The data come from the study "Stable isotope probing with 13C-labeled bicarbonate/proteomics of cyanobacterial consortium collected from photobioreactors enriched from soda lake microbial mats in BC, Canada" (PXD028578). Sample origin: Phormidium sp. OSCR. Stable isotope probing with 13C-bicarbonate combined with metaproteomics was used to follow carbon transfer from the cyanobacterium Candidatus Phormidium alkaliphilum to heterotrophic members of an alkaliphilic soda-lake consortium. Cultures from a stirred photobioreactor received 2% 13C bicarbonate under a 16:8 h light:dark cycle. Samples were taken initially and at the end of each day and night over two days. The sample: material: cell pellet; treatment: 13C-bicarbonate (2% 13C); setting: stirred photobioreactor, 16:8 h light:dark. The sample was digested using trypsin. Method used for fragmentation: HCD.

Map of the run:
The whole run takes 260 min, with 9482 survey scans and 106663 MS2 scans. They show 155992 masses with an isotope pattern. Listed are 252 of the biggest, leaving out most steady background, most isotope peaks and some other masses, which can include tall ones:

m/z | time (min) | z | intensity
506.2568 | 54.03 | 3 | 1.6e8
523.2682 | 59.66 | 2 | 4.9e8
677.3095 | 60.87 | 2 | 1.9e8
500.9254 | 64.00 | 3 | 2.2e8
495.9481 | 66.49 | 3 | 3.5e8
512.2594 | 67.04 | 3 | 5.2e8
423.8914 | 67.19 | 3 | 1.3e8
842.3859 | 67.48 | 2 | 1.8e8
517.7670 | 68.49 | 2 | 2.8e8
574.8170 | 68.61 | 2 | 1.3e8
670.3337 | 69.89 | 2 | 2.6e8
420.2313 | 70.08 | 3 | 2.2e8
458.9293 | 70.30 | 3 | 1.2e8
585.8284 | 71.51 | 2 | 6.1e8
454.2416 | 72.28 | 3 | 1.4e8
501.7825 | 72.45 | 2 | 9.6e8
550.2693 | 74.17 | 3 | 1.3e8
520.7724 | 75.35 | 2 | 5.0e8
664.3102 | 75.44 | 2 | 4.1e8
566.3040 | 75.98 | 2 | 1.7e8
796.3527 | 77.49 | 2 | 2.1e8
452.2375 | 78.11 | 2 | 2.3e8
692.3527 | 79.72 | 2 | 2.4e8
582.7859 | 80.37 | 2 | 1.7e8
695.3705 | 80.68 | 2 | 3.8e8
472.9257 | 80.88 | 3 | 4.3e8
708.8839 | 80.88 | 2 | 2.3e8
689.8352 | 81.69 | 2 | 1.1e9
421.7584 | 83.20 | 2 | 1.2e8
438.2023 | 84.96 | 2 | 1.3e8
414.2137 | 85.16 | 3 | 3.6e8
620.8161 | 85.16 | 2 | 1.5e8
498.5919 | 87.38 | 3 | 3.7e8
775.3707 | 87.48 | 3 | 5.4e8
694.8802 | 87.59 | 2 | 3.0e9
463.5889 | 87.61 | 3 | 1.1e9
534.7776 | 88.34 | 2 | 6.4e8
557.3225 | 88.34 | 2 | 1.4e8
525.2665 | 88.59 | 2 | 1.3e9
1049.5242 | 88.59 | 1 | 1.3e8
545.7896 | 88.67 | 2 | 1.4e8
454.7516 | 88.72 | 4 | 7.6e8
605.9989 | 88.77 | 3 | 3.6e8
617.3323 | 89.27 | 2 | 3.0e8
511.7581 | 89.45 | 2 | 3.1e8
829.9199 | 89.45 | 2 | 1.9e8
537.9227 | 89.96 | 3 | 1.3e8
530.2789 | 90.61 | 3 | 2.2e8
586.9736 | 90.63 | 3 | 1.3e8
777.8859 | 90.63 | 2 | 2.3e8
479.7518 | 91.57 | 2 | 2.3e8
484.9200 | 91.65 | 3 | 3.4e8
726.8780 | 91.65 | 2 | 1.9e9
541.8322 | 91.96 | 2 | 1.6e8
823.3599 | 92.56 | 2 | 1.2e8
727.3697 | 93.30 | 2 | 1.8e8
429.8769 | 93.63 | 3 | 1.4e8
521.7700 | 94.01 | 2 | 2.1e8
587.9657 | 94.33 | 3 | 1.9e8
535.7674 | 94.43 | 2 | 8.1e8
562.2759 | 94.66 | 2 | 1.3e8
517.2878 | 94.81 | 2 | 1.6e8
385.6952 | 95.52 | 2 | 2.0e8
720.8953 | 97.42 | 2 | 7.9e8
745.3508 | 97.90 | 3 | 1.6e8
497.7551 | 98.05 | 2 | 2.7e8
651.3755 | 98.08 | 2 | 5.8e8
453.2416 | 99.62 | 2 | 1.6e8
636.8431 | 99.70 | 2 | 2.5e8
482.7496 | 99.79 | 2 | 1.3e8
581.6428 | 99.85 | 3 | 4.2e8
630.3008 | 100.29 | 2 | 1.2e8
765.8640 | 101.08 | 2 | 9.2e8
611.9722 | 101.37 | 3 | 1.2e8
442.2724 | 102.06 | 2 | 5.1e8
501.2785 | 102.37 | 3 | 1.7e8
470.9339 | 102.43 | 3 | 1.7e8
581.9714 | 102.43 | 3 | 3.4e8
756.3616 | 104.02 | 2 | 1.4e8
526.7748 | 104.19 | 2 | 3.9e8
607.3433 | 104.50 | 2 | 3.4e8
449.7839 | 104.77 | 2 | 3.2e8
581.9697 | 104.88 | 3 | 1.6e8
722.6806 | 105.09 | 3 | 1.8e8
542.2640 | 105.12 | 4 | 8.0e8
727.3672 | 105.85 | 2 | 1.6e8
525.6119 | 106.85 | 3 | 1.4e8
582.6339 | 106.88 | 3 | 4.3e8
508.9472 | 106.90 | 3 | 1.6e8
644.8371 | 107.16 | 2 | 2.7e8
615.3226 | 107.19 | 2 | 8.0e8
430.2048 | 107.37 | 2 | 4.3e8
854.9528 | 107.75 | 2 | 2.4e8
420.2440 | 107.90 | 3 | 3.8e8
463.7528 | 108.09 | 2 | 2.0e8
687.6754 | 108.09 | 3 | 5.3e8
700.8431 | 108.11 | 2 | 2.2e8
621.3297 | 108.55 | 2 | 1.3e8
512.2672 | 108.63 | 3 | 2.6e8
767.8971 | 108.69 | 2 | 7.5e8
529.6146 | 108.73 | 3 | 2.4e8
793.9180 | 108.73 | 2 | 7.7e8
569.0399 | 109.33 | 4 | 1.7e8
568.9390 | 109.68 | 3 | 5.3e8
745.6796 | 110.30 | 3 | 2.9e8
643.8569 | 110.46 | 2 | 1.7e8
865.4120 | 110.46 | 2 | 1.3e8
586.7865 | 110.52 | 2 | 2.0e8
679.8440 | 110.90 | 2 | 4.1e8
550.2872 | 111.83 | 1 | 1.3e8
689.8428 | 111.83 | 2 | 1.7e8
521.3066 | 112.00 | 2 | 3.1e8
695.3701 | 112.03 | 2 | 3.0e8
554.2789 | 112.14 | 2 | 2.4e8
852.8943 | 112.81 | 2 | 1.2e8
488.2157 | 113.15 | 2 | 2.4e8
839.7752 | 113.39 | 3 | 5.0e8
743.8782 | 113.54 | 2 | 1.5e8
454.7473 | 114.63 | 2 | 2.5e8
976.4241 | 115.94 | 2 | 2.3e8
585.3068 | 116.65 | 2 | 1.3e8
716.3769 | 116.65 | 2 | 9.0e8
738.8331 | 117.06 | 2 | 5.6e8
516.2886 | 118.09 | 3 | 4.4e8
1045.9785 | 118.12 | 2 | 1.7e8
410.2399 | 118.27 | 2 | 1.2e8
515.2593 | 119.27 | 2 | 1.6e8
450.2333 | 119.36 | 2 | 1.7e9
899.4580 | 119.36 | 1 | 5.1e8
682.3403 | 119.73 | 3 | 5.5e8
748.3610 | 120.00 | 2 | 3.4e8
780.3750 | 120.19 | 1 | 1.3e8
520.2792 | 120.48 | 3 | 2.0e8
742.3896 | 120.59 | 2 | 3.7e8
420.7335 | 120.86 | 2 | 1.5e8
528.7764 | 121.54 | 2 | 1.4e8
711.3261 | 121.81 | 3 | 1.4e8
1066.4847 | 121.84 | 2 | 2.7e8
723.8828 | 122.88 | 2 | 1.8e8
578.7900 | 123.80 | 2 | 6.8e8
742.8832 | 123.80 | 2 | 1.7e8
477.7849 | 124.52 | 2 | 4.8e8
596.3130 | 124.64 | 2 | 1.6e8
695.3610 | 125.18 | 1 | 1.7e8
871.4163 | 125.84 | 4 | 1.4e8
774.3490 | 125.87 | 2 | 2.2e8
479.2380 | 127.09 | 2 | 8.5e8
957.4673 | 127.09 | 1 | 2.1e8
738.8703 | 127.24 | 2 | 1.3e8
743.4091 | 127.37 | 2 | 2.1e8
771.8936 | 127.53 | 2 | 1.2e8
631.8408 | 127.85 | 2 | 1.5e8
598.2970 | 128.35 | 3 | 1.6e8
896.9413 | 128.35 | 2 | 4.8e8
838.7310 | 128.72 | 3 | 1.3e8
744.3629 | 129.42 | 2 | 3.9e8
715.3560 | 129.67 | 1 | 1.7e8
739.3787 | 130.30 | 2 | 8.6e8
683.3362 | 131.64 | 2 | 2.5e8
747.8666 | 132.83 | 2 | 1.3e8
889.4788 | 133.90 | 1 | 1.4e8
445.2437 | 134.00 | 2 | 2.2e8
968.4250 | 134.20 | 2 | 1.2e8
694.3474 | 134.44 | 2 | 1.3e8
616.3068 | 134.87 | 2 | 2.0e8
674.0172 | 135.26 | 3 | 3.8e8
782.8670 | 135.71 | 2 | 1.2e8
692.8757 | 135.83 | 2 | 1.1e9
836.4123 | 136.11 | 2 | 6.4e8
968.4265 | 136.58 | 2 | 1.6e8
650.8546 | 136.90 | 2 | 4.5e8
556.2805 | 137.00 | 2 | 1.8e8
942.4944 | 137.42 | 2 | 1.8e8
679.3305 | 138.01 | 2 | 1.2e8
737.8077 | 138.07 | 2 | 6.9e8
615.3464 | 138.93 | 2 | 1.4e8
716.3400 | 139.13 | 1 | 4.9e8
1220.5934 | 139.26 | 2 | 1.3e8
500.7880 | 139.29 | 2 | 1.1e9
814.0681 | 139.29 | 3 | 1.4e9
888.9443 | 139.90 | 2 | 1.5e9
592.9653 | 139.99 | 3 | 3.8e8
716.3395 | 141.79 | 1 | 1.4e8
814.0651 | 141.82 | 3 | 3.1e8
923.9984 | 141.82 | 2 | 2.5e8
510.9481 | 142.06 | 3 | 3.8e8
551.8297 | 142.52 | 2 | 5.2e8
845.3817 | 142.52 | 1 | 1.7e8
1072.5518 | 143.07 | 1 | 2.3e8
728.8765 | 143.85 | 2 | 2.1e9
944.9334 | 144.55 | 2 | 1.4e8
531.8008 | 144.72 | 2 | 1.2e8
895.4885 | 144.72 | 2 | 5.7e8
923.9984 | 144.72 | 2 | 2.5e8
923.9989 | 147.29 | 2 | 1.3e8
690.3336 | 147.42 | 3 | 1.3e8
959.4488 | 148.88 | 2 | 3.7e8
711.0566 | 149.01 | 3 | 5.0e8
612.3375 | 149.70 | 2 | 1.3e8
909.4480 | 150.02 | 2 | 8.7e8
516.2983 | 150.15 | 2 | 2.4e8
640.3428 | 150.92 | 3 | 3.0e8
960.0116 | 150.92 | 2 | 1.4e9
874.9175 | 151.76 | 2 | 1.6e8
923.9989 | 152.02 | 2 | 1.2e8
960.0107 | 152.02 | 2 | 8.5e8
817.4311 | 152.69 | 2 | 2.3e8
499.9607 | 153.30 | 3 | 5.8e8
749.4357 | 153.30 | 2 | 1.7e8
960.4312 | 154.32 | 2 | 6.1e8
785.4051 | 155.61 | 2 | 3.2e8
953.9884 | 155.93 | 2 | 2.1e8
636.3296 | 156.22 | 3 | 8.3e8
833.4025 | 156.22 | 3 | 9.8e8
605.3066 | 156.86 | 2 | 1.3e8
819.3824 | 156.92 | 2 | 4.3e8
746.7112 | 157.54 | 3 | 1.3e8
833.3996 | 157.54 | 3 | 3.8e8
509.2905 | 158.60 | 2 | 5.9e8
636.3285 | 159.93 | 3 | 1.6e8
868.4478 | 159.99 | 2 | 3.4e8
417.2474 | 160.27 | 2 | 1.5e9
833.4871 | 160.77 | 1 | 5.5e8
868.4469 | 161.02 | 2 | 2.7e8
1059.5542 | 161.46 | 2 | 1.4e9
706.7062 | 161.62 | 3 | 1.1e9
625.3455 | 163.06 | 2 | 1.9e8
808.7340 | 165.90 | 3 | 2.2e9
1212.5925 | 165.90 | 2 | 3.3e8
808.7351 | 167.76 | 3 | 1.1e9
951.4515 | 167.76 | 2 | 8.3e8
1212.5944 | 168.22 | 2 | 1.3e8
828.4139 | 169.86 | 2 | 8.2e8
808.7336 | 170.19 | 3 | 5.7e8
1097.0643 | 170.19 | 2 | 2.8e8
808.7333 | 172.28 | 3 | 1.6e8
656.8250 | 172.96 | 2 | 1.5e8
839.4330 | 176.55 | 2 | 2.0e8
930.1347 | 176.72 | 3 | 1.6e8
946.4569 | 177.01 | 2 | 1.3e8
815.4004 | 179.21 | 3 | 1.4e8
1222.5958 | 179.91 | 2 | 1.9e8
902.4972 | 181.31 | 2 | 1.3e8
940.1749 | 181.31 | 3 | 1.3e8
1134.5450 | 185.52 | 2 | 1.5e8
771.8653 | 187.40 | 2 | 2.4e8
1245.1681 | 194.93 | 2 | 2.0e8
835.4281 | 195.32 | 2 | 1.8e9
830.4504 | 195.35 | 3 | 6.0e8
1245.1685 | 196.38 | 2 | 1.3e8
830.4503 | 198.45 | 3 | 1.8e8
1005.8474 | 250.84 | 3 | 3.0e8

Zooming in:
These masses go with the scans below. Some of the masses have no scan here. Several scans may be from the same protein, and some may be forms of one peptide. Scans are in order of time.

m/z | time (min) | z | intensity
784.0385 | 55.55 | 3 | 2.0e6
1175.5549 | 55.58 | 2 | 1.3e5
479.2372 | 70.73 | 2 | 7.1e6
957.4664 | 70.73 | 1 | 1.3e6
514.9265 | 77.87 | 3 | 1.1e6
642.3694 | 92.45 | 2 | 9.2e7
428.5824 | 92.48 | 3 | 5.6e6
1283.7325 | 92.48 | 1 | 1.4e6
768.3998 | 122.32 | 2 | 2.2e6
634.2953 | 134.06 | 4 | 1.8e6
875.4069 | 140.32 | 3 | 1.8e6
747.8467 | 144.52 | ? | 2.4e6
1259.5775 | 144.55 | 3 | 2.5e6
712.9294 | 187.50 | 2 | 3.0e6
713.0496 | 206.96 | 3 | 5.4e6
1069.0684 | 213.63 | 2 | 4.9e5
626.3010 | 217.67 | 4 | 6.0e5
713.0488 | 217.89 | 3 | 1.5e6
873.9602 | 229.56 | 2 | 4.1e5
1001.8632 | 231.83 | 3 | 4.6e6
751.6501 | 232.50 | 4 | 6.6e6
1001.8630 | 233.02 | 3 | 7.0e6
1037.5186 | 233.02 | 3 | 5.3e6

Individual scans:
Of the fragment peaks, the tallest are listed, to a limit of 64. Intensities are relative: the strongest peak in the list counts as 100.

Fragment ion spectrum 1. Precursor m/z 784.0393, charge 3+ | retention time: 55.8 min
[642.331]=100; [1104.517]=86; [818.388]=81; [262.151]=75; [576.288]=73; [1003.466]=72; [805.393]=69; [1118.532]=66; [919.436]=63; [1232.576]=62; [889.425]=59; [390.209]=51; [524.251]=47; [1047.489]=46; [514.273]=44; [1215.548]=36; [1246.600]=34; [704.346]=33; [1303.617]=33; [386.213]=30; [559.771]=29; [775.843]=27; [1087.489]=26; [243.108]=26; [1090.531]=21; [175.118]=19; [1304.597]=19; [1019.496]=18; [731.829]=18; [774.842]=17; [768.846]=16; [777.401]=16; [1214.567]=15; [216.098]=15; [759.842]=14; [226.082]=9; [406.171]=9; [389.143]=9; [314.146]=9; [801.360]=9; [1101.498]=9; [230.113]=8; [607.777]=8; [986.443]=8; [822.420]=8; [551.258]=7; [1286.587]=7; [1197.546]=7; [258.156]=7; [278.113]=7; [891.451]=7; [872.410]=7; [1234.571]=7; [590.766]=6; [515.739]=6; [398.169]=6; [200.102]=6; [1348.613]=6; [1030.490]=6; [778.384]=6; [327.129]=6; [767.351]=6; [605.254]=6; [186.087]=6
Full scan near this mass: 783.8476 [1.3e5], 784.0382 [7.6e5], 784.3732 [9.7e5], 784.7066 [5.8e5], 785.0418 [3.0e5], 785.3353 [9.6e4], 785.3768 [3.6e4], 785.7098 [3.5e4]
ID: RTQQQYNQAQTNANQWQSR (confidence 0.99)
Labelled peaks:
175.118  y1
186.087  internal NA
200.102  internal QA
216.098  internal TN
230.113  internal TQ
243.108  internal NQ
258.156  b2
262.151  y2
278.113  internal YN
314.146  internal NQA
386.213  b3
390.209  y3
406.171  internal QYN
514.273  b4
515.739  b8-NH3++
524.251  b8++
551.258  b9-NH3++
559.771  b9++
576.288  y4
642.331  b5
704.346  y5
777.401  a6
801.360  y6-NH3
805.393  b6
818.388  y6
889.425  y7
919.436  b7
986.443  y8-NH3
1003.466  y8
1019.496  a8
1047.489  b8
1087.489  y9-NH3
1090.531  a9
1101.498  b9-NH3
1104.517  y9
1118.532  b9
1214.567  y10-H2O
1215.548  y10-NH3
1232.576  y10
1246.600  b10
1286.587  y11-NH3
1303.617  y11

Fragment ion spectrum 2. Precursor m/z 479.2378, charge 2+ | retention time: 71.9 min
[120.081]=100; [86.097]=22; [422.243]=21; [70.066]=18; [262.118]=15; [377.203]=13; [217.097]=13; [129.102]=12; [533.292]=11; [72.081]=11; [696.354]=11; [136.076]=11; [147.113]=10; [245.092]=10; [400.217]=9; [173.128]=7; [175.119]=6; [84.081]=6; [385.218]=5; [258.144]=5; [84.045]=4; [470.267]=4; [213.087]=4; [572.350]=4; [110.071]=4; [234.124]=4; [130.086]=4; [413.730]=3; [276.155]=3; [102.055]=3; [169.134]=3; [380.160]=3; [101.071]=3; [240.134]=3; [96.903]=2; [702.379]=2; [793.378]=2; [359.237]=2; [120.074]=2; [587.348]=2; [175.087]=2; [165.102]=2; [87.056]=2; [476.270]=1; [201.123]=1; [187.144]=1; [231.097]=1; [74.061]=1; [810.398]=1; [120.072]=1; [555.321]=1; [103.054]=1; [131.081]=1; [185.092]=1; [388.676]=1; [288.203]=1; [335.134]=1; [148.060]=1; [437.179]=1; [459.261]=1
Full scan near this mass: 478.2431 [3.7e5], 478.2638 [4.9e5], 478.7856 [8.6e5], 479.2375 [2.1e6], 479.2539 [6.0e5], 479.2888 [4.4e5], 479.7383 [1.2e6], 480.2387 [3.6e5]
ID: FNYGVTEK (confidence 0.99)
Labelled peaks:
72.081  imm(V)
74.061  imm(T)
84.045  imm(E-H2O)
84.081  imm(K-NH3)
87.056  imm(N)
102.055  imm(E)
120.081  imm(F)
129.102  y1-H2O
130.086  y1-NH3
136.076  imm(Y)
147.113  y1
173.128  internal VT-CO
201.123  internal VT
213.087  internal TE-H2O
231.097  internal TE
234.124  a2
245.092  b2-NH3
258.144  y2-H2O
262.118  b2
276.155  y2
335.134  internal NYG
377.203  y3
476.270  y4
533.292  y5
696.354  y6
793.378  y7-NH3
810.398  y7

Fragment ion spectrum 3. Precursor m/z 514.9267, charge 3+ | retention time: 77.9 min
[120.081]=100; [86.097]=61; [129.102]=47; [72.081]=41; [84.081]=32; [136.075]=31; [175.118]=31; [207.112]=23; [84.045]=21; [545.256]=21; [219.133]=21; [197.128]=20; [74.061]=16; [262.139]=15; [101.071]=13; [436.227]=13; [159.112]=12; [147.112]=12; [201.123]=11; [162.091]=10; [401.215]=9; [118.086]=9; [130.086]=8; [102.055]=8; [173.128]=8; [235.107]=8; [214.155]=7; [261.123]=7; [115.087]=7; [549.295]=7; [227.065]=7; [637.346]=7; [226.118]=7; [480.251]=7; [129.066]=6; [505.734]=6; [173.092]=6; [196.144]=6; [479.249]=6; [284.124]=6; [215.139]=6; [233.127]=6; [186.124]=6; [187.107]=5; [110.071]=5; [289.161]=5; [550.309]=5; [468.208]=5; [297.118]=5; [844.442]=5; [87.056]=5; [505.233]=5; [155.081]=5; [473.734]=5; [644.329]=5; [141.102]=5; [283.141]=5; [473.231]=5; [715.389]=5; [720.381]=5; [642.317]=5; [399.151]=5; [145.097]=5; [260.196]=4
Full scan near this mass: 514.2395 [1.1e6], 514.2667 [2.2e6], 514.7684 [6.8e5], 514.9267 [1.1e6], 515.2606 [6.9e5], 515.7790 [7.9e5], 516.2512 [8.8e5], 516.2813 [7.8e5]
ID: QIEDLGDKVPADDK (confidence 0.90)
Labelled peaks:
72.081  imm(V)
74.061  y1++
84.045  imm(E-H2O)
84.081  imm(K-NH3)
86.097  imm(L/I)
101.071  a1
102.055  imm(E)
129.102  y1-H2O
130.086  y1-NH3
147.112  y1
214.155  a2
262.139  y2
284.124  internal PAD
399.151  internal PADD
468.208  b4-H2O
545.256  y5
642.317  y12-H2O++
644.329  y6

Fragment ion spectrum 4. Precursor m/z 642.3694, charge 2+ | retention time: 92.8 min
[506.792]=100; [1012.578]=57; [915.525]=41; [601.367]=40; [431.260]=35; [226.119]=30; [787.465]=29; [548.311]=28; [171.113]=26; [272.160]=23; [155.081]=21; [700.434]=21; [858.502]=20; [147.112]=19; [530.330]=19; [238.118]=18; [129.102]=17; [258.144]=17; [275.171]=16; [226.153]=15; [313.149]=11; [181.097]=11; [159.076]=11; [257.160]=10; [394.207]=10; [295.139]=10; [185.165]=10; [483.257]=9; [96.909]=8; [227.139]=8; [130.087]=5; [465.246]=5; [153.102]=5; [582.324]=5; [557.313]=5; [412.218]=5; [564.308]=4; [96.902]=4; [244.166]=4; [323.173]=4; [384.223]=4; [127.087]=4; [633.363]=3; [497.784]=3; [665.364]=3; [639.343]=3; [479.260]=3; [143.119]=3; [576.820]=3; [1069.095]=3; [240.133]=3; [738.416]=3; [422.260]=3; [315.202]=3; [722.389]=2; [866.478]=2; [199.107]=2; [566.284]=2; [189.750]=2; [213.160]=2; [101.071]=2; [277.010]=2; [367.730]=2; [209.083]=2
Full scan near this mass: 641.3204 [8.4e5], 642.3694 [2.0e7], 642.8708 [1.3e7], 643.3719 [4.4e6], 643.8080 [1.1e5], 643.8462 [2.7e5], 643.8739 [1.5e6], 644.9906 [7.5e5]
ID: LGTPGASVAVGVQK (confidence 0.99)
Labelled peaks:
101.071  imm(Q)
127.087  internal PG-CO
129.102  y1-H2O
130.087  y1-NH3
143.119  a2
147.112  y1
153.102  b2-H2O
155.081  internal PG
159.076  internal GT
171.113  b2
181.097  internal TP-H2O
199.107  internal TP
226.119  internal PGA
244.166  a3
257.160  y2-H2O
258.144  y2-NH3
272.160  b3
275.171  y2
313.149  internal GTPG
384.223  internal VGVQ
412.218  internal PGASV
431.260  y4
479.260  b6-H2O
483.257  internal PGASVA
497.784  y11-H2O++
506.792  y11++
530.330  y5
548.311  y12-H2O++
557.313  y12++
576.820  y13-H2O++
601.367  y6
633.363  p-H2O++
665.364  b8-H2O
700.434  y7
787.465  y8
858.502  y9
915.525  y10
1012.578  y11

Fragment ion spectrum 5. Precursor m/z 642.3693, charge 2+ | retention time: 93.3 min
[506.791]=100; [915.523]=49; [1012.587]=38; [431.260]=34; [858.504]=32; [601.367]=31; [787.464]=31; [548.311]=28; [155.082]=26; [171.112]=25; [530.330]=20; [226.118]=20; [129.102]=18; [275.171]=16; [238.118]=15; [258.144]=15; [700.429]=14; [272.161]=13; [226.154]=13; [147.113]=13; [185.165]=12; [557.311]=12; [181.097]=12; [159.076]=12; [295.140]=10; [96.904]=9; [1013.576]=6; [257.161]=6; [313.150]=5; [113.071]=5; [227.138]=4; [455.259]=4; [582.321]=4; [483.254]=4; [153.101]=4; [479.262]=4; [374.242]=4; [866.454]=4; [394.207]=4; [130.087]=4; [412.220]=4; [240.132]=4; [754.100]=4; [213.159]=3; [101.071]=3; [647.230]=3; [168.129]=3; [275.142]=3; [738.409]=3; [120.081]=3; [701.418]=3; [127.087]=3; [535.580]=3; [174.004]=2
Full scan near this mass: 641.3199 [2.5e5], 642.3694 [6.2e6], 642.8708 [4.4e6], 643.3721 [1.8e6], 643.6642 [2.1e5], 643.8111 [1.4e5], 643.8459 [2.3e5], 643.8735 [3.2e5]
Same precursor as scan 4. The peaks in common include that scan's y6, y7, y8, y9, y10, y11, y11++ and y12++.
ID: LGTPGASVAVGVQK (confidence 0.99)
Labelled peaks:
101.071  imm(Q)
127.087  internal PG-CO
129.102  y1-H2O
130.087  y1-NH3
147.113  y1
153.101  b2-H2O
155.082  internal PG
159.076  internal GT
171.112  b2
226.118  internal PGA
257.161  y2-H2O
258.144  y2-NH3
272.161  b3
275.171  y2
313.150  internal GTPG
374.242  y3
412.220  internal PGASV
431.260  y4
479.262  b6-H2O
483.254  internal PGASVA
506.791  y11++
530.330  y5
548.311  y12-H2O++
557.311  y12++
601.367  y6
700.429  y7
787.464  y8
858.504  y9
915.523  y10
1012.587  y11

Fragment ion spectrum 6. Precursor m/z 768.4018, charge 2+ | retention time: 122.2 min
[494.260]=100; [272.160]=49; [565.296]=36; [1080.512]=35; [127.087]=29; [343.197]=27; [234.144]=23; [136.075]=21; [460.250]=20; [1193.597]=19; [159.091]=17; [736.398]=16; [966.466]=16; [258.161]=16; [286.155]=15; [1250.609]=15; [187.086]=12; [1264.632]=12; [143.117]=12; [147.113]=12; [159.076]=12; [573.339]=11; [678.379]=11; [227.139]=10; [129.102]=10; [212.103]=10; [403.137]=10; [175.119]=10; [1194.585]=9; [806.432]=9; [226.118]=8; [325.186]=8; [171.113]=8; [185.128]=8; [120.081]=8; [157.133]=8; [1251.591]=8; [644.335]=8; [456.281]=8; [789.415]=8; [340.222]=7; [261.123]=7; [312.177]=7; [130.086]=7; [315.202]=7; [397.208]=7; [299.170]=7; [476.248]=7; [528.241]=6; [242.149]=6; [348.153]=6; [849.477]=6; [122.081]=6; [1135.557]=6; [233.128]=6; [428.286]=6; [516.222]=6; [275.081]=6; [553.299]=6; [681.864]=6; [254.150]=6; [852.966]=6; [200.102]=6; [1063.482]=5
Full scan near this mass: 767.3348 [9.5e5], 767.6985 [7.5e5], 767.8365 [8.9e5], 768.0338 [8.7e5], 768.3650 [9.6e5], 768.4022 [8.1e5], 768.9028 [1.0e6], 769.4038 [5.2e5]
ID: TGLALNC[Carbamidomethyl]QIAPYSK (confidence 0.99)
Labelled peaks:
129.102  y1-H2O
130.086  y1-NH3
136.075  imm(Y)
143.117  internal GL-CO
147.113  y1
157.133  internal LA-CO
159.076  b2
171.113  internal GL
185.128  internal LA
233.128  internal PY-CO
234.144  y2
242.149  internal QI
254.150  b3-H2O
261.123  internal PY
272.160  b3
275.081  internal NC[Carbamidomethyl]
299.170  internal ALN
315.202  a4
325.186  b4-H2O
343.197  b4
348.153  internal PYS
397.208  y3
403.137  internal NC[Carbamidomethyl]Q
428.286  a5
456.281  b5
476.248  y4-H2O
494.260  y4
516.222  internal LNC[Carbamidomethyl]Q
553.299  b6-NH3
565.296  y5
678.379  y6
789.415  y7-NH3
806.432  y7
966.466  y8
1063.482  y9-NH3
1080.512  y9
1193.597  y10
1264.632  y11

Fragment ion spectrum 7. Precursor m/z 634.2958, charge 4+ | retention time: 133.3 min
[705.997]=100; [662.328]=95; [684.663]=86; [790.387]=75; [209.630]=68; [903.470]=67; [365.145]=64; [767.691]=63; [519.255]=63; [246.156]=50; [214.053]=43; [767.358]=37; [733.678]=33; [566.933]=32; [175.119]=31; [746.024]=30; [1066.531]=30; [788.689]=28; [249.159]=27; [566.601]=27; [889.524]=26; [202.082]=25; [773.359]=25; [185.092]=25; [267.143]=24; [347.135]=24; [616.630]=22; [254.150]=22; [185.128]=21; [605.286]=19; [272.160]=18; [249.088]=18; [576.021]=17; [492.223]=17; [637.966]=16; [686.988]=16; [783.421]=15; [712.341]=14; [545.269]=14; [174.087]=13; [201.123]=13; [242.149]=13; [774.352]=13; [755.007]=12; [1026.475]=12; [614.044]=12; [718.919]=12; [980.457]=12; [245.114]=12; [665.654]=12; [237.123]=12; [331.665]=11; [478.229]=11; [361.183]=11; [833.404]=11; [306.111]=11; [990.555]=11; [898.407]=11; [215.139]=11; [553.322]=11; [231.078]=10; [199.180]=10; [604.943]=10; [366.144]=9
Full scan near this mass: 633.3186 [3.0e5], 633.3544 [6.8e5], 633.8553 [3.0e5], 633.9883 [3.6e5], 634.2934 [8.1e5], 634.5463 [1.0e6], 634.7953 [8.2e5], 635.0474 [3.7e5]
ID: GITM[Oxidation]GFVDLM[Oxidation]REDFVEEDRSR (confidence 0.99)
Labelled peaks:
175.119  y1
209.630  y3++
254.150  b3-H2O
267.143  y4++
272.160  b3
306.111  internal TM[Oxidation]G
331.665  y5++
519.255  y8++
566.601  y13+++
566.933  y13+++ M+1
604.943  y14+++
637.966  y15+++
686.988  y16+++
705.997  y17+++
755.007  y18+++
773.359  y6-H2O
788.689  y19+++

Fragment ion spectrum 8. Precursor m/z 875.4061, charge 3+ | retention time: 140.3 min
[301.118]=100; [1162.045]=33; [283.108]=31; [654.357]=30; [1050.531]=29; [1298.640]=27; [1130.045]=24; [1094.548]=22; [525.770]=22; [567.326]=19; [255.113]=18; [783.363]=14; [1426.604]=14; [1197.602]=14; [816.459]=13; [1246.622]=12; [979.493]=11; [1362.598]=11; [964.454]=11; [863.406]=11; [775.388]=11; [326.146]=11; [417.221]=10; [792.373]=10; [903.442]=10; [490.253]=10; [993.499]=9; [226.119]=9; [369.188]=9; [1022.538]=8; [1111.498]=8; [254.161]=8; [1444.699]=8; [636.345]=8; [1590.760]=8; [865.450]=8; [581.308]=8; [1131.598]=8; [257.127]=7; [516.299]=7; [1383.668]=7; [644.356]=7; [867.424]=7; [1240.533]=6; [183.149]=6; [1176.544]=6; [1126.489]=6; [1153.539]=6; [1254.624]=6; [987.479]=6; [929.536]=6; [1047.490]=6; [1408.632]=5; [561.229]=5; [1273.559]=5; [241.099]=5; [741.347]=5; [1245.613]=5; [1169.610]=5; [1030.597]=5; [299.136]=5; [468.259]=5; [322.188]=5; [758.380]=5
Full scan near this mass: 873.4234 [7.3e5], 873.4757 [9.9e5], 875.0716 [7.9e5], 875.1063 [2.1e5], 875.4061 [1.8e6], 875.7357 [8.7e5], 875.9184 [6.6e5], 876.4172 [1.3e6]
ID: RPDVVSPGGNAYGEEM[Oxidation]TATC[Carbamidomethyl]LRDL (confidence 0.90)
Labelled peaks:
226.119  b4-NH3++
254.161  b2
299.136  internal SPGG
326.146  internal PGGN
369.188  b3
468.259  b4
490.253  b10++
525.770  b11++
567.326  b5
636.345  b6-H2O
654.357  b6
865.450  b9
979.493  b10
1022.538  a11
1050.531  b11
1111.498  b21++

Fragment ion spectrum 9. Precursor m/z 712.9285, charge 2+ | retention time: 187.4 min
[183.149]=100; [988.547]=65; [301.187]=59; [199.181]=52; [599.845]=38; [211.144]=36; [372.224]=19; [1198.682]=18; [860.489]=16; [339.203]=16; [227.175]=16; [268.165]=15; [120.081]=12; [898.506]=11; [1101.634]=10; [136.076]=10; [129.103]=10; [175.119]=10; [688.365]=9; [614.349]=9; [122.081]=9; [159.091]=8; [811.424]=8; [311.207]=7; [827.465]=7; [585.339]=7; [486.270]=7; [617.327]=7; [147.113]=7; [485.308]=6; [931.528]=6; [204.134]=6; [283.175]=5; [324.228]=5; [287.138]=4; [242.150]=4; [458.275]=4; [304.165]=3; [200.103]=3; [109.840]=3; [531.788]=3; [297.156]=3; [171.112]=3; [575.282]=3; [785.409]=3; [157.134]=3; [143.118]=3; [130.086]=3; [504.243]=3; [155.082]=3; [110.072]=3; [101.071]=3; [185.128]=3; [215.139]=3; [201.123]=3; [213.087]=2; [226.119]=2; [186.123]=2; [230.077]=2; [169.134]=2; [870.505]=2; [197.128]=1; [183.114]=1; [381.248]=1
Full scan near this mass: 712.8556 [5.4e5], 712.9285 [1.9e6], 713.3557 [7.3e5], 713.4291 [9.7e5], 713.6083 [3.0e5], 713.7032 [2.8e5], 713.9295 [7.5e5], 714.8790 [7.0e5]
ID: IIPIGAFVEIAPGK (confidence 0.99)
Labelled peaks:
120.081  imm(F)
129.103  y1-H2O
130.086  y1-NH3
143.118  internal IG-CO
147.113  y1
155.082  internal PG
157.134  internal IA-CO
171.112  internal IG
183.149  internal IP-CO
185.128  internal IA
186.123  y2-H2O
199.181  a2
204.134  y2
211.144  internal IP
226.119  internal APG
227.175  b2
242.150  internal IGA
268.165  internal PIG
283.175  y3-H2O
301.187  y3
324.228  b3
339.203  internal PIGA
372.224  y4
381.248  internal IPIG
485.308  y5
486.270  internal PIGAF
585.339  internal PIGAFV
599.845  y12++
614.349  y6
860.489  y8
931.528  y9
988.547  y10
1101.634  y11
1198.682  y12

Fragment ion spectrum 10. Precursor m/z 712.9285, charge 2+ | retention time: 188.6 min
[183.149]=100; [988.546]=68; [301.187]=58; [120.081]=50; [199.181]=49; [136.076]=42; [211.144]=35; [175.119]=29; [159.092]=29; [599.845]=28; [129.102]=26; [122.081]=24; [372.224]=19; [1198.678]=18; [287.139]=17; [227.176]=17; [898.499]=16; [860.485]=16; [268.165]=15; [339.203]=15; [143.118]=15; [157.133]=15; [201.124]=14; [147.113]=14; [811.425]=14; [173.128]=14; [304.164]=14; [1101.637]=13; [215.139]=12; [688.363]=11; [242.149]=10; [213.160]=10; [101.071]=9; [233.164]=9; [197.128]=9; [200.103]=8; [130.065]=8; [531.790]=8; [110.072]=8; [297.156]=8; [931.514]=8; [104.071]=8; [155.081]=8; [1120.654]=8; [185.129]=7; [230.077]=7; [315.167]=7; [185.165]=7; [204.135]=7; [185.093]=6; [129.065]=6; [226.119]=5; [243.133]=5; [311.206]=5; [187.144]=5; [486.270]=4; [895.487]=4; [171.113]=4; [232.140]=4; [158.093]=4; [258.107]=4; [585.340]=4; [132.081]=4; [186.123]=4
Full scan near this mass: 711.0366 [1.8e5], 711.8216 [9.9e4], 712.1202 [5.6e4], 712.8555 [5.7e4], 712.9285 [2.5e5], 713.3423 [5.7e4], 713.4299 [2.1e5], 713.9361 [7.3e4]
Same precursor as scan 9. Shared peaks include that scan's y3, y4, y8, y9, y10, y11, y12 and y12++.
ID: IIPIGAFVEIAPGK (confidence 0.99)
Labelled peaks:
120.081  imm(F)
129.102  y1-H2O
147.113  y1
186.123  y2-H2O
199.181  a2
204.135  y2
226.119  internal APG
227.176  b2
242.149  internal IGA
268.165  internal PIG
301.187  y3
339.203  internal PIGA
372.224  y4
486.270  y10-NH3++
585.340  internal PIGAFV
599.845  y12++
860.485  y8
931.514  y9
988.546  y10
1101.637  y11
1198.678  y12

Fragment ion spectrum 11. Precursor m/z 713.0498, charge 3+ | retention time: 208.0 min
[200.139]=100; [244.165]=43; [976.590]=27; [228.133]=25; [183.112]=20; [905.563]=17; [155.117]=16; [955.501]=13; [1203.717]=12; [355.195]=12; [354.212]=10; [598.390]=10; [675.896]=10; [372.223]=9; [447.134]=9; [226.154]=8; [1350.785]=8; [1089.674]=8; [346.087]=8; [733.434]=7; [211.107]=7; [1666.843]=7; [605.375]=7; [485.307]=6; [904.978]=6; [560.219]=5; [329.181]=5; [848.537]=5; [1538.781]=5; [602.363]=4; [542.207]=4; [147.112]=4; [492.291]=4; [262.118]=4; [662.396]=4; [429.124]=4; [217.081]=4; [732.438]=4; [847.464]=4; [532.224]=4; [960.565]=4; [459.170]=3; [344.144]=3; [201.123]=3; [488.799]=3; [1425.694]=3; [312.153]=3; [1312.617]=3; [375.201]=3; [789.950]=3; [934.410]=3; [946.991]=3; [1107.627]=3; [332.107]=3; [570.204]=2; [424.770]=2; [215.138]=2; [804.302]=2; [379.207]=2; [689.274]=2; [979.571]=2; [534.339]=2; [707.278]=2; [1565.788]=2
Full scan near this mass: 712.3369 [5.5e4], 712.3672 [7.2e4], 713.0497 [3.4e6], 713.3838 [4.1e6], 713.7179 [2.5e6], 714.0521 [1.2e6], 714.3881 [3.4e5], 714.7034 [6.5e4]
ID: NLTDDDLFNIAGHILIQPK (confidence 0.99)
Labelled peaks:
147.112  y1
200.139  a2
211.107  b2-NH3
215.138  internal LT
217.081  internal TD
226.154  y2-H2O
228.133  b2
244.165  y2
262.118  internal FN
312.153  b3-NH3
329.181  b3
332.107  internal TDD
344.144  internal DDL
346.087  internal DDD
354.212  y3-H2O
355.195  y3-NH3
372.223  y3
375.201  internal LFN
379.207  internal IAGH
424.770  y7++
447.134  internal TDDD
459.170  internal DDDL
485.307  y4
488.799  y9++
542.207  b5-NH3
598.390  y5
602.363  y11++
675.896  y12++
732.438  y13++
789.950  y14++
847.464  y15++
848.537  y7
904.978  y16++
934.410  b8
946.991  y17-NH3++
955.501  y17++
976.590  y9
1089.674  y10
1203.717  y11
1350.785  y12

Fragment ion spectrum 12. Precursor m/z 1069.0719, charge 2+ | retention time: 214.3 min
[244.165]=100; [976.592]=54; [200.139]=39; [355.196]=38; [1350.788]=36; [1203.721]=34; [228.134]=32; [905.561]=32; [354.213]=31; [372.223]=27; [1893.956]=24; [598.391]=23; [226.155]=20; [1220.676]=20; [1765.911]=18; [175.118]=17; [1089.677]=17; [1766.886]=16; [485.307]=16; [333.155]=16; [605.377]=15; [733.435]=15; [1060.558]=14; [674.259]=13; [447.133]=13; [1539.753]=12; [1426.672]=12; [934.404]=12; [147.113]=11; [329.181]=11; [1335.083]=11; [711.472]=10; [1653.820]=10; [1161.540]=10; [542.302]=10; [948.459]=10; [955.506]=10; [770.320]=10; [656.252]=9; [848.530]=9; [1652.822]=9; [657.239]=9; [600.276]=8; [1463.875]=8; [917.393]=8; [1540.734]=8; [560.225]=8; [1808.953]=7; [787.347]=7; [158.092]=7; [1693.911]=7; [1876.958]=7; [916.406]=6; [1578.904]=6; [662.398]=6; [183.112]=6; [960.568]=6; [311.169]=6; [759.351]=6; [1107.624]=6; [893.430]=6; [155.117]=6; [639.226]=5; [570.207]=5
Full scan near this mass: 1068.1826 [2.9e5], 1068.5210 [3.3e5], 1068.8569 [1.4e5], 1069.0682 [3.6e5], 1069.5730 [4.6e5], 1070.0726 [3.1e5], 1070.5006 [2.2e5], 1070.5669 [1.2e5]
Same neutral mass as scan 11, in a different charge state, but 6 min later. The peaks in common include that scan's y4, y5, y7, y9, y10, y11, y12 and y17++.
ID: NLTDDDLFNIAGHILIQPK (confidence 0.99)
Labelled peaks:
147.113  y1
200.139  a2
226.155  y2-H2O
228.134  b2
244.165  y2
311.169  b3-H2O
329.181  b3
354.213  y3-H2O
355.196  y3-NH3
372.223  y3
447.133  internal TDDD
485.307  y4
598.391  y5
656.252  b6-H2O
657.239  b6-NH3
674.259  b6
711.472  y6
759.351  a7
770.320  b7-NH3
787.347  b7
848.530  y7
905.561  y8
916.406  b8-H2O
917.393  b8-NH3
934.404  b8
955.506  y17++
976.592  y9
1060.558  p-NH3++
1089.677  y10
1161.540  b10
1203.721  y11
1350.788  y12
1426.672  b13
1463.875  y13
1539.753  b14
1578.904  y14
1652.822  b15
1653.820  b15 M+1
1693.911  y15
1765.911  b16
1808.953  y16
1876.958  b17-NH3
1893.956  b17

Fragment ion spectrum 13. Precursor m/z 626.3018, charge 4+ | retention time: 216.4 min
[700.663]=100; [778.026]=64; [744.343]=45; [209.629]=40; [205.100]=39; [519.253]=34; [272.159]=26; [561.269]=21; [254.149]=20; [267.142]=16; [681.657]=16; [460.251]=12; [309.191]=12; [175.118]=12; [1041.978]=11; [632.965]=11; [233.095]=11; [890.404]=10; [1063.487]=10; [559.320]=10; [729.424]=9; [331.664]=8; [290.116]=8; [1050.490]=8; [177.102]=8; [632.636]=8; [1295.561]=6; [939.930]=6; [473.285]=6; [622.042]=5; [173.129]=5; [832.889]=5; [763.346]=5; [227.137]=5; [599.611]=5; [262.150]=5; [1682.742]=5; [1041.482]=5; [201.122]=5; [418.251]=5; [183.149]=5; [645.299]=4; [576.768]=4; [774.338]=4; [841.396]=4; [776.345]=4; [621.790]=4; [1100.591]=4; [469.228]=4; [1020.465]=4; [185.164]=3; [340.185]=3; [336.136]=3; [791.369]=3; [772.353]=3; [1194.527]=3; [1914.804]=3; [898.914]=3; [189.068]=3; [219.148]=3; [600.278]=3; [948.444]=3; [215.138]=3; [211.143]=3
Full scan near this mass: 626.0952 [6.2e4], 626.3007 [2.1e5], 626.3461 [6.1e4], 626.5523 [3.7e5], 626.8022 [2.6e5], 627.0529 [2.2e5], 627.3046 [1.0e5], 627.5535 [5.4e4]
Compared with scan 7, the neutral mass is about 31.98 Da lighter. The peaks in common include that scan's b3, y1, y3++, y4++, y5++ and y8++. Moved by the same mass, divided by the ion's charge: that scan's y18+++ to 744.343, y19+++ to 778.026.
ID: GITMGFVDLMREDFVEEDRSR (confidence 0.99)
Labelled peaks:
175.118  y1
189.068  internal MG
205.100  internal TM-CO
209.629  y3++
215.138  internal IT
233.095  internal TM
254.149  b3-H2O
262.150  y2
267.142  y4++
272.159  b3
290.116  internal TMG
331.664  y5++
336.136  internal MGF
418.251  y3
519.253  y8++
561.269  y13+++
576.768  y9++
599.611  y14+++
621.790  p-H2O++++
622.042  p-NH3++++
632.636  y15+++
632.965  y15+++ M+1
645.299  y5-NH3
681.657  y16+++
700.663  y17+++
744.343  y18+++
774.338  y6-NH3
776.345  y12-NH3++
778.026  y19+++
791.369  y6
832.889  y13-NH3++
841.396  y13++
890.404  y14-NH3++
898.914  y14++
939.930  y15-NH3++
948.444  y15++
1020.465  y8-NH3
1041.482  y17-H2O++
1041.978  y17-NH3++
1050.490  y17++

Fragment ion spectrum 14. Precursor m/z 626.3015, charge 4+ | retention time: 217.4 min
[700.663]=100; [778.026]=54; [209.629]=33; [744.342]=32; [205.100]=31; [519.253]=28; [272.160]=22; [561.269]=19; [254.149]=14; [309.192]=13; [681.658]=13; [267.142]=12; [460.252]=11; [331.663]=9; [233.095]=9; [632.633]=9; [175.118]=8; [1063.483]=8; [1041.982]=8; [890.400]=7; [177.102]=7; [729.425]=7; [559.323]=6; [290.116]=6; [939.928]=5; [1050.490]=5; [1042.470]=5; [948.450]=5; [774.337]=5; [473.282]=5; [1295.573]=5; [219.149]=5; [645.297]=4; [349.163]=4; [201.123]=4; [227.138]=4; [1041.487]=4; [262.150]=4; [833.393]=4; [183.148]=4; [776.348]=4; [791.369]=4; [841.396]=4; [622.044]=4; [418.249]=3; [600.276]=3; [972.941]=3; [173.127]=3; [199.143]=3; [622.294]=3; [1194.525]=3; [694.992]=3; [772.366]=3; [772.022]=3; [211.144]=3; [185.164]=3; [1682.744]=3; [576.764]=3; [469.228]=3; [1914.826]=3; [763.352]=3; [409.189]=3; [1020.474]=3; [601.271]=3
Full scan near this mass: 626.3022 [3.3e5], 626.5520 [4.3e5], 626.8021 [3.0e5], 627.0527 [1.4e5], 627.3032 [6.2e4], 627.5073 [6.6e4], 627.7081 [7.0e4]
Same precursor as scan 13. Shared peaks include scan 13's y13+++, y15++, y15+++, y16+++, y17++, y17+++, y18+++ and y19+++.
ID: GITMGFVDLMREDFVEEDRSR (confidence 0.99)
Labelled peaks:
175.118  y1
205.100  internal TM-CO
209.629  y3++
233.095  internal TM
254.149  b3-H2O
262.150  y2
267.142  y4++
272.160  b3
290.116  internal TMG
331.663  y5++
418.249  y3
519.253  y8++
561.269  y13+++
576.764  y9++
622.044  p-NH3++++
622.294  p-NH3++++ M+1
632.633  y15+++
645.297  y5-NH3
681.658  y16+++
700.663  y17+++
744.342  y18+++
774.337  y6-NH3
776.348  y12-NH3++
778.026  y19+++
791.369  y6
841.396  y13++
890.400  y14-NH3++
939.928  y15-NH3++
948.450  y15++
1020.474  y8-NH3
1041.487  y17-H2O++
1041.982  y17-NH3++
1050.490  y17++

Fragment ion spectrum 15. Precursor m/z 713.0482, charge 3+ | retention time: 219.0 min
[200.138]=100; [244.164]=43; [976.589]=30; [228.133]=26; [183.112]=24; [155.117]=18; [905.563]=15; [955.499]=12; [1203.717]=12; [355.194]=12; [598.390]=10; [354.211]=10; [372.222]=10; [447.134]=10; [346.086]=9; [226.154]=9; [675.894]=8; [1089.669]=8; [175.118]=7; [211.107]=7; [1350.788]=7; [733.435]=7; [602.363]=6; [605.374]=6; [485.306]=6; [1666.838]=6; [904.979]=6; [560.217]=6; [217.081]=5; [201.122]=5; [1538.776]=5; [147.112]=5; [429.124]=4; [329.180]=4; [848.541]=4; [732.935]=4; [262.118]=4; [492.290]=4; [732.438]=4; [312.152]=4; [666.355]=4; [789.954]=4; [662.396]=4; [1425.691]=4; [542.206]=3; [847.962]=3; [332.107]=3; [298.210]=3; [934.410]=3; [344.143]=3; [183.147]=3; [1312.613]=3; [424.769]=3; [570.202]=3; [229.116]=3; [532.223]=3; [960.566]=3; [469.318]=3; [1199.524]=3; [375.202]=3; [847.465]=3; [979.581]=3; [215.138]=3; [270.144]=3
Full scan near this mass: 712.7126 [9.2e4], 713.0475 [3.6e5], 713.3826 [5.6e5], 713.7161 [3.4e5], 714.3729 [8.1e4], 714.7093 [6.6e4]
Same precursor as scan 11, but 11 min later. Shared peaks include scan 11's y11++, y12, y12++, y13++, y14++, y15++, y16++ and y17++.
ID: NLTDDDLFNIAGHILIQPK (confidence 0.99)
Labelled peaks:
147.112  y1
200.138  a2
201.122  internal DL-CO
211.107  b2-NH3
215.138  internal LT
217.081  internal TD
226.154  y2-H2O
228.133  b2
229.116  internal DL
244.164  y2
262.118  internal FN
312.152  b3-NH3
329.180  b3
332.107  internal TDD
344.143  internal DDL
346.086  internal DDD
354.211  y3-H2O
355.194  y3-NH3
372.222  y3
375.202  internal LFN
424.769  y7++
447.134  internal TDDD
485.306  y4
542.206  b5-NH3
598.390  y5
602.363  y11++
675.894  y12++
732.438  y13++
732.935  y13++ M+1
733.435  y13++ M+2
789.954  y14++
847.465  y15++
847.962  y15++ M+1
904.979  y16++
934.410  b8
955.499  y17++
976.589  y9
1089.669  y10
1203.717  y11
1350.788  y12

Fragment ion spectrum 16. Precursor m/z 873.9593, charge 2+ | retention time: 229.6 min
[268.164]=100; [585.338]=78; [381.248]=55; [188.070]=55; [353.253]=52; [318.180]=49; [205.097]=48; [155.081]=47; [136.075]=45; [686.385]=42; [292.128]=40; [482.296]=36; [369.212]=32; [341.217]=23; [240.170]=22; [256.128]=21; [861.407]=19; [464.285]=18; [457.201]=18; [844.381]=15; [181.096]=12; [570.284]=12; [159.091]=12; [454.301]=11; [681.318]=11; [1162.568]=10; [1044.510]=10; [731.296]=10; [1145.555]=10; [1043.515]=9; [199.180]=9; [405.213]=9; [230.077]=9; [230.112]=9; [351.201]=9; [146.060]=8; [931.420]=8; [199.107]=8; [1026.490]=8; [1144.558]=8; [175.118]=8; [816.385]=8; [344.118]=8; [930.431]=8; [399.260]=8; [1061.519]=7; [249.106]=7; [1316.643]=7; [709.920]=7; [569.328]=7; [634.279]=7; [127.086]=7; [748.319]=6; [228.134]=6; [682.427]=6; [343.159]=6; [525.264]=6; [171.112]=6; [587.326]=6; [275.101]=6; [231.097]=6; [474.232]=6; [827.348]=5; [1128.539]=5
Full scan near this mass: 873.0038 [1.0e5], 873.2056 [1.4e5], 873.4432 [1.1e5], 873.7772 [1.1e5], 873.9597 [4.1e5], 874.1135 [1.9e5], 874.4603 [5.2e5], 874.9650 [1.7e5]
ID: YQLNDNISITPGLIW (confidence 0.99)
Labelled peaks:
136.075  imm(Y)
159.091  imm(W)
205.097  y1
256.128  internal TPG
268.164  internal PGL
275.101  b2-NH3
292.128  b2
318.180  y2
343.159  internal LND
344.118  internal NDN
369.212  internal ITPG
381.248  internal PGLI
405.213  b3
457.201  internal LNDN
585.338  y5
634.279  b5
686.385  y6
731.296  b6-NH3
748.319  b6
844.381  b7-NH3
861.407  b7
930.431  b8-H2O
931.420  b8-NH3
1043.515  b9-H2O
1044.510  b9-H2O M+1
1061.519  b9
1144.558  b10-H2O
1145.555  b10-H2O M+1
1162.568  b10
1316.643  b12

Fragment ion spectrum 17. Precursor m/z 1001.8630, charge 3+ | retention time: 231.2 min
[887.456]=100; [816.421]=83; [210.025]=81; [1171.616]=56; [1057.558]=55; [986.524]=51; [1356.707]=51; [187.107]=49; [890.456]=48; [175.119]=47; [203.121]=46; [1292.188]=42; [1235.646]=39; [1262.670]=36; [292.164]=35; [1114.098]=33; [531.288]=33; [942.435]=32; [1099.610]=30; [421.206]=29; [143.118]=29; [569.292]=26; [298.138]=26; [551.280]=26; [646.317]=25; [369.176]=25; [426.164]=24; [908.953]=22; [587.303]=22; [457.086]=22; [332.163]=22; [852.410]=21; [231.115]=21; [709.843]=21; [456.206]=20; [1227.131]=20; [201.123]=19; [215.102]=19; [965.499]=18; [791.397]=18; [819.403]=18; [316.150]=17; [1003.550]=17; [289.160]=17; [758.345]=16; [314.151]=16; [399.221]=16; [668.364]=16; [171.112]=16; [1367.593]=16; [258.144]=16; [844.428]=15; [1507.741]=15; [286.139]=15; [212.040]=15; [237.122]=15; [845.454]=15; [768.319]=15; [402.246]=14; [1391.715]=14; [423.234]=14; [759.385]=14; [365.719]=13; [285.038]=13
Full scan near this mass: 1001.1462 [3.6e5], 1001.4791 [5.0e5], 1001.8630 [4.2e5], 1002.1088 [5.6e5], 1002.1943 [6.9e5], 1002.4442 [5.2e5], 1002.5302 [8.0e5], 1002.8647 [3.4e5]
ID: YKELQDIIAILGLDELSEDDRQTVAR (confidence 0.99)
Labelled peaks:
175.119  y1
286.139  internal GLD
292.164  b2
365.719  y6++
399.221  internal LGLD
421.206  b3
423.234  y7++
709.843  y12++
758.345  y13-H2O++
845.454  y7
852.410  y15++
890.456  b7
908.953  y16++
965.499  y17++
986.524  b8-NH3
1003.550  b8
1057.558  y19++
1114.098  y20++
1171.616  y21++
1227.131  y22-NH3++
1235.646  y22++
1292.188  y23++
1356.707  y24++

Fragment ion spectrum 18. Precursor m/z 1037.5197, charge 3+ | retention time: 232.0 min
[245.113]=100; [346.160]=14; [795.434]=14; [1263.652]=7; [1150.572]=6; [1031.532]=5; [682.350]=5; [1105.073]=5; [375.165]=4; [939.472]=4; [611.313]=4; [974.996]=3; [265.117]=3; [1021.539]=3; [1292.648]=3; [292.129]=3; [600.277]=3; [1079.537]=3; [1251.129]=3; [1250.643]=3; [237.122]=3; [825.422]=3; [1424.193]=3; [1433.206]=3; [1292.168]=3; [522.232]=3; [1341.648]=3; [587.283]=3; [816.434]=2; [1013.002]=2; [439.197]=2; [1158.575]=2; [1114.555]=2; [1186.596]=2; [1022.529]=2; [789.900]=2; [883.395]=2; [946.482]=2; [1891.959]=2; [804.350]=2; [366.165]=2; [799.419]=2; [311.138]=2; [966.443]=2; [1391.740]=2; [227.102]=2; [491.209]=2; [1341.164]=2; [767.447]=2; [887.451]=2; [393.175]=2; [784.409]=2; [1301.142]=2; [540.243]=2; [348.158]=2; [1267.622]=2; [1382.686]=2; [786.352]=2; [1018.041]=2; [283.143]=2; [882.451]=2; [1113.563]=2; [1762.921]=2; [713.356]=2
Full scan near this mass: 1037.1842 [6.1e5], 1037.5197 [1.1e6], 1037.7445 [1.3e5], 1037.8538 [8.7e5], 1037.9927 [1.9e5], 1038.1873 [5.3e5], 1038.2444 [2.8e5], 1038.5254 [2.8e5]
ID: no reliable match

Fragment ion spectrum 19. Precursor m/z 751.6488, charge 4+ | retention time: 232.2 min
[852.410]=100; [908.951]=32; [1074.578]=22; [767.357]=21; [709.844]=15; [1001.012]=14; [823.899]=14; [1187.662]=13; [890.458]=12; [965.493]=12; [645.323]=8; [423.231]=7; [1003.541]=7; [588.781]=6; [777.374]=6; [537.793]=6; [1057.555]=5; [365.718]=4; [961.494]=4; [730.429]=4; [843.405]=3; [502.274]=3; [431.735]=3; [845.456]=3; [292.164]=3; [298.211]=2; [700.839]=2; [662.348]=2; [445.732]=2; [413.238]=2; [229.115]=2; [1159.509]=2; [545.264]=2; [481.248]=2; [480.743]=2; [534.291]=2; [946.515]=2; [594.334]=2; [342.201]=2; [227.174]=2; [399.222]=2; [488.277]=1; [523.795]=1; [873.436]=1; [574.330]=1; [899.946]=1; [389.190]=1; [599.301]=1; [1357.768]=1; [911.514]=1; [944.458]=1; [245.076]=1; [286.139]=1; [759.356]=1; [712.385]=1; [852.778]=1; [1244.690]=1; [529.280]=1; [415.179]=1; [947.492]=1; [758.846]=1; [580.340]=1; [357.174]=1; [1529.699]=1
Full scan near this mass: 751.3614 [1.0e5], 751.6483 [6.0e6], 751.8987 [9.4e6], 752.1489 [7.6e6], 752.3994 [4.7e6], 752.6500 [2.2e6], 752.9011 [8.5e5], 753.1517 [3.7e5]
The same neutral mass as scan 17, at another charge. Shared peaks include scan 17's y6++, y7, y7++, y12++, y15++, y16++, y17++ and y19++.
ID: YKELQDIIAILGLDELSEDDRQTVAR (confidence 0.99)
Labelled peaks:
227.174  internal II
229.115  internal DI
245.076  internal DE
286.139  internal GLD
292.164  b2
298.211  internal IIA
342.201  internal DII
357.174  internal LQD
365.718  y6++
389.190  b6++
399.222  internal LGLD
413.238  internal DIIA
415.179  internal GLDE
423.231  y7++
445.732  b7++
480.743  y8++
481.248  y8++ M+1
502.274  b8++
529.280  b9-NH3++
534.291  b4
537.793  b9++
545.264  y9++
574.330  y5
588.781  y10++
594.334  b10++
645.323  y11++
662.348  b5
700.839  y12-H2O++
709.844  y12++
730.429  y6
758.846  y13-NH3++
767.357  y13++
777.374  b6
823.899  y14++
843.405  y15-H2O++
845.456  y7
852.410  y15++
873.436  b7-NH3
890.458  b7
899.946  y16-H2O++
908.951  y16++
947.492  y25+++
965.493  y17++
1001.012  y18++
1003.541  b8
1057.555  y19++
1074.578  b9
1187.662  b10
1357.768  b12

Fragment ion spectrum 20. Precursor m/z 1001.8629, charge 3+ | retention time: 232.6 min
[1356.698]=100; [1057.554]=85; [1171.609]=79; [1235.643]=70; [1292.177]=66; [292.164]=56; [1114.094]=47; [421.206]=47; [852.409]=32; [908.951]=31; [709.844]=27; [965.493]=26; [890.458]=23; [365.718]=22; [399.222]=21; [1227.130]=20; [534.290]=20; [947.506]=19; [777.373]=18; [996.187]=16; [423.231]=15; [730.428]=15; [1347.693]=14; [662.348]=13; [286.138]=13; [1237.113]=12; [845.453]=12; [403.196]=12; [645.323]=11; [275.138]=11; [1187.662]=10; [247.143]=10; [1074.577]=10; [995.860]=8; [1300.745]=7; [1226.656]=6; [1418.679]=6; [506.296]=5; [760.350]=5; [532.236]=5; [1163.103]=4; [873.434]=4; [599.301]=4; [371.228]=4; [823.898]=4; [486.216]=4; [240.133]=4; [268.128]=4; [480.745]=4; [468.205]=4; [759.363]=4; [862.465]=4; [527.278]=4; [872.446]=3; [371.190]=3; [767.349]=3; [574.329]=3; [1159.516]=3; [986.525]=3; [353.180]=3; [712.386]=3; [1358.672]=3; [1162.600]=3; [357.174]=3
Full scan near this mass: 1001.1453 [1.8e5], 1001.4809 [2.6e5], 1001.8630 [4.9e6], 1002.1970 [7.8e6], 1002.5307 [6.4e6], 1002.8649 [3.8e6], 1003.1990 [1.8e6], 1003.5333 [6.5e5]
The same precursor as scan 17. Recurring here: that scan's y16++, y17++, y19++, y20++, y21++, y22++, y23++ and y24++.
ID: YKELQDIIAILGLDELSEDDRQTVAR (confidence 0.99)
Labelled peaks:
275.138  b2-NH3
286.138  internal GLD
292.164  b2
353.180  internal ELQ-H2O
357.174  internal LQD
365.718  y6++
371.190  internal ELQ
371.228  internal KEL
399.222  internal LGLD
403.196  b3-H2O
421.206  b3
423.231  y7++
480.745  y8++
486.216  internal ELQD
506.296  a4
534.290  b4
574.329  y5
645.323  y11++
662.348  b5
709.844  y12++
730.428  y6
759.363  b6-H2O
760.350  b6-NH3
777.373  b6
823.898  y14++
845.453  y7
852.409  y15++
862.465  a7
872.446  b7-H2O
873.434  b7-NH3
890.458  b7
908.951  y16++
947.506  y25+++
965.493  y17++
995.860  p-H2O+++
996.187  p-NH3+++
1057.554  y19++
1074.577  b9
1114.094  y20++
1162.600  y21-H2O++
1163.103  y21-NH3++
1171.609  y21++
1187.662  b10
1227.130  y22-NH3++
1235.643  y22++
1292.177  y23++
1300.745  b11
1347.693  y24-H2O++
1356.698  y24++
1418.679  y12

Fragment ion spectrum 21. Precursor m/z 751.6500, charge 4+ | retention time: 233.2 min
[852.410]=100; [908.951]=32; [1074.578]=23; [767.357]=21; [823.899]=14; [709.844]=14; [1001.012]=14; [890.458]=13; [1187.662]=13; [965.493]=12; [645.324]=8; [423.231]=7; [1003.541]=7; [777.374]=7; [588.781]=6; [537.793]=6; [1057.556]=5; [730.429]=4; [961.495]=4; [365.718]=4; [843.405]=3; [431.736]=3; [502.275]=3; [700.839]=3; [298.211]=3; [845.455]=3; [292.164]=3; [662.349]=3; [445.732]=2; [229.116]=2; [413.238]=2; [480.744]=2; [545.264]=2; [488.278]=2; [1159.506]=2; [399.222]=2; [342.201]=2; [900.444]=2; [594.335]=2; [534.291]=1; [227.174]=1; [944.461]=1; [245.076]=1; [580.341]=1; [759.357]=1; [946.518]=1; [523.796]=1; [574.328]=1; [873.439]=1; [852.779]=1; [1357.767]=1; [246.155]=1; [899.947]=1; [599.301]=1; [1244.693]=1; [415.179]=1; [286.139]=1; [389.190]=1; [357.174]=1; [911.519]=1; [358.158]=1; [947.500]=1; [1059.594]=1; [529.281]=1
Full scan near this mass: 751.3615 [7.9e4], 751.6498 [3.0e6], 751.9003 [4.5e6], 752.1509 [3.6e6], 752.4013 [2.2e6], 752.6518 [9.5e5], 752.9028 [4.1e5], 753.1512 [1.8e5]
The same neutral mass as scan 17, in a different charge state, but 2 min later. Recurring here: scan 17's y6++, y7, y7++, y12++, y15++, y16++, y17++ and y19++.
ID: YKELQDIIAILGLDELSEDDRQTVAR (confidence 0.99)
Labelled peaks:
227.174  internal II
229.116  internal DI
245.076  internal DE
246.155  y2
286.139  internal GLD
292.164  b2
298.211  internal IIA
342.201  internal DII
357.174  internal LQD
358.158  internal LDE
365.718  y6++
389.190  b6++
399.222  internal LGLD
413.238  internal DIIA
415.179  internal GLDE
423.231  y7++
445.732  b7++
480.744  y8++
502.275  b8++
529.281  b9-NH3++
534.291  b4
537.793  b9++
545.264  y9++
574.328  y5
588.781  y10++
594.335  b10++
645.324  y11++
662.349  b5
700.839  y12-H2O++
709.844  y12++
730.429  y6
759.357  b6-H2O
767.357  y13++
777.374  b6
823.899  y14++
843.405  y15-H2O++
845.455  y7
852.410  y15++
873.439  b7-NH3
890.458  b7
899.947  y16-H2O++
900.444  y16-NH3++
908.951  y16++
947.500  y25+++
965.493  y17++
1001.012  y18++
1003.541  b8
1057.556  y19++
1074.578  b9
1187.662  b10
1357.767  b12

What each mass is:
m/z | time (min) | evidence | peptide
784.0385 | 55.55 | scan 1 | RTQQQYNQAQTNANQWQSR
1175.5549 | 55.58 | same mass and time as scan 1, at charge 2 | RTQQQYNQAQTNANQWQSR
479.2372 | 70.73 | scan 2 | FNYGVTEK
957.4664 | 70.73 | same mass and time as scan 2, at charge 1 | FNYGVTEK
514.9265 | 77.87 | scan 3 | QIEDLGDKVPADDK
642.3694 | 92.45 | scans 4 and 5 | LGTPGASVAVGVQK
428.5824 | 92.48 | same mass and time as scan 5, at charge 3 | LGTPGASVAVGVQK
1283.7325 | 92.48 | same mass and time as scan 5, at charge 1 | LGTPGASVAVGVQK
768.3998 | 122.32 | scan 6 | TGLALNC[Carbamidomethyl]QIAPYSK
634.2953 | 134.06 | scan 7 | GITM[Oxidation]GFVDLM[Oxidation]REDFVEEDRSR
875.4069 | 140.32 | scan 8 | RPDVVSPGGNAYGEEM[Oxidation]TATC[Carbamidomethyl]LRDL
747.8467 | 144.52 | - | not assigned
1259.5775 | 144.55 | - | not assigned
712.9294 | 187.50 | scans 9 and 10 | IIPIGAFVEIAPGK
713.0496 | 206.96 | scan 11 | NLTDDDLFNIAGHILIQPK
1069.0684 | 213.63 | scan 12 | NLTDDDLFNIAGHILIQPK
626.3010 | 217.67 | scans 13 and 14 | GITMGFVDLMREDFVEEDRSR
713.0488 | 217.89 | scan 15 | NLTDDDLFNIAGHILIQPK
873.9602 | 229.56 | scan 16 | YQLNDNISITPGLIW
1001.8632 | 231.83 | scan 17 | YKELQDIIAILGLDELSEDDRQTVAR
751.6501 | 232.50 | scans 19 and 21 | YKELQDIIAILGLDELSEDDRQTVAR
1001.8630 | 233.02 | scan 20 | YKELQDIIAILGLDELSEDDRQTVAR
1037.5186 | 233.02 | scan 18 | not assigned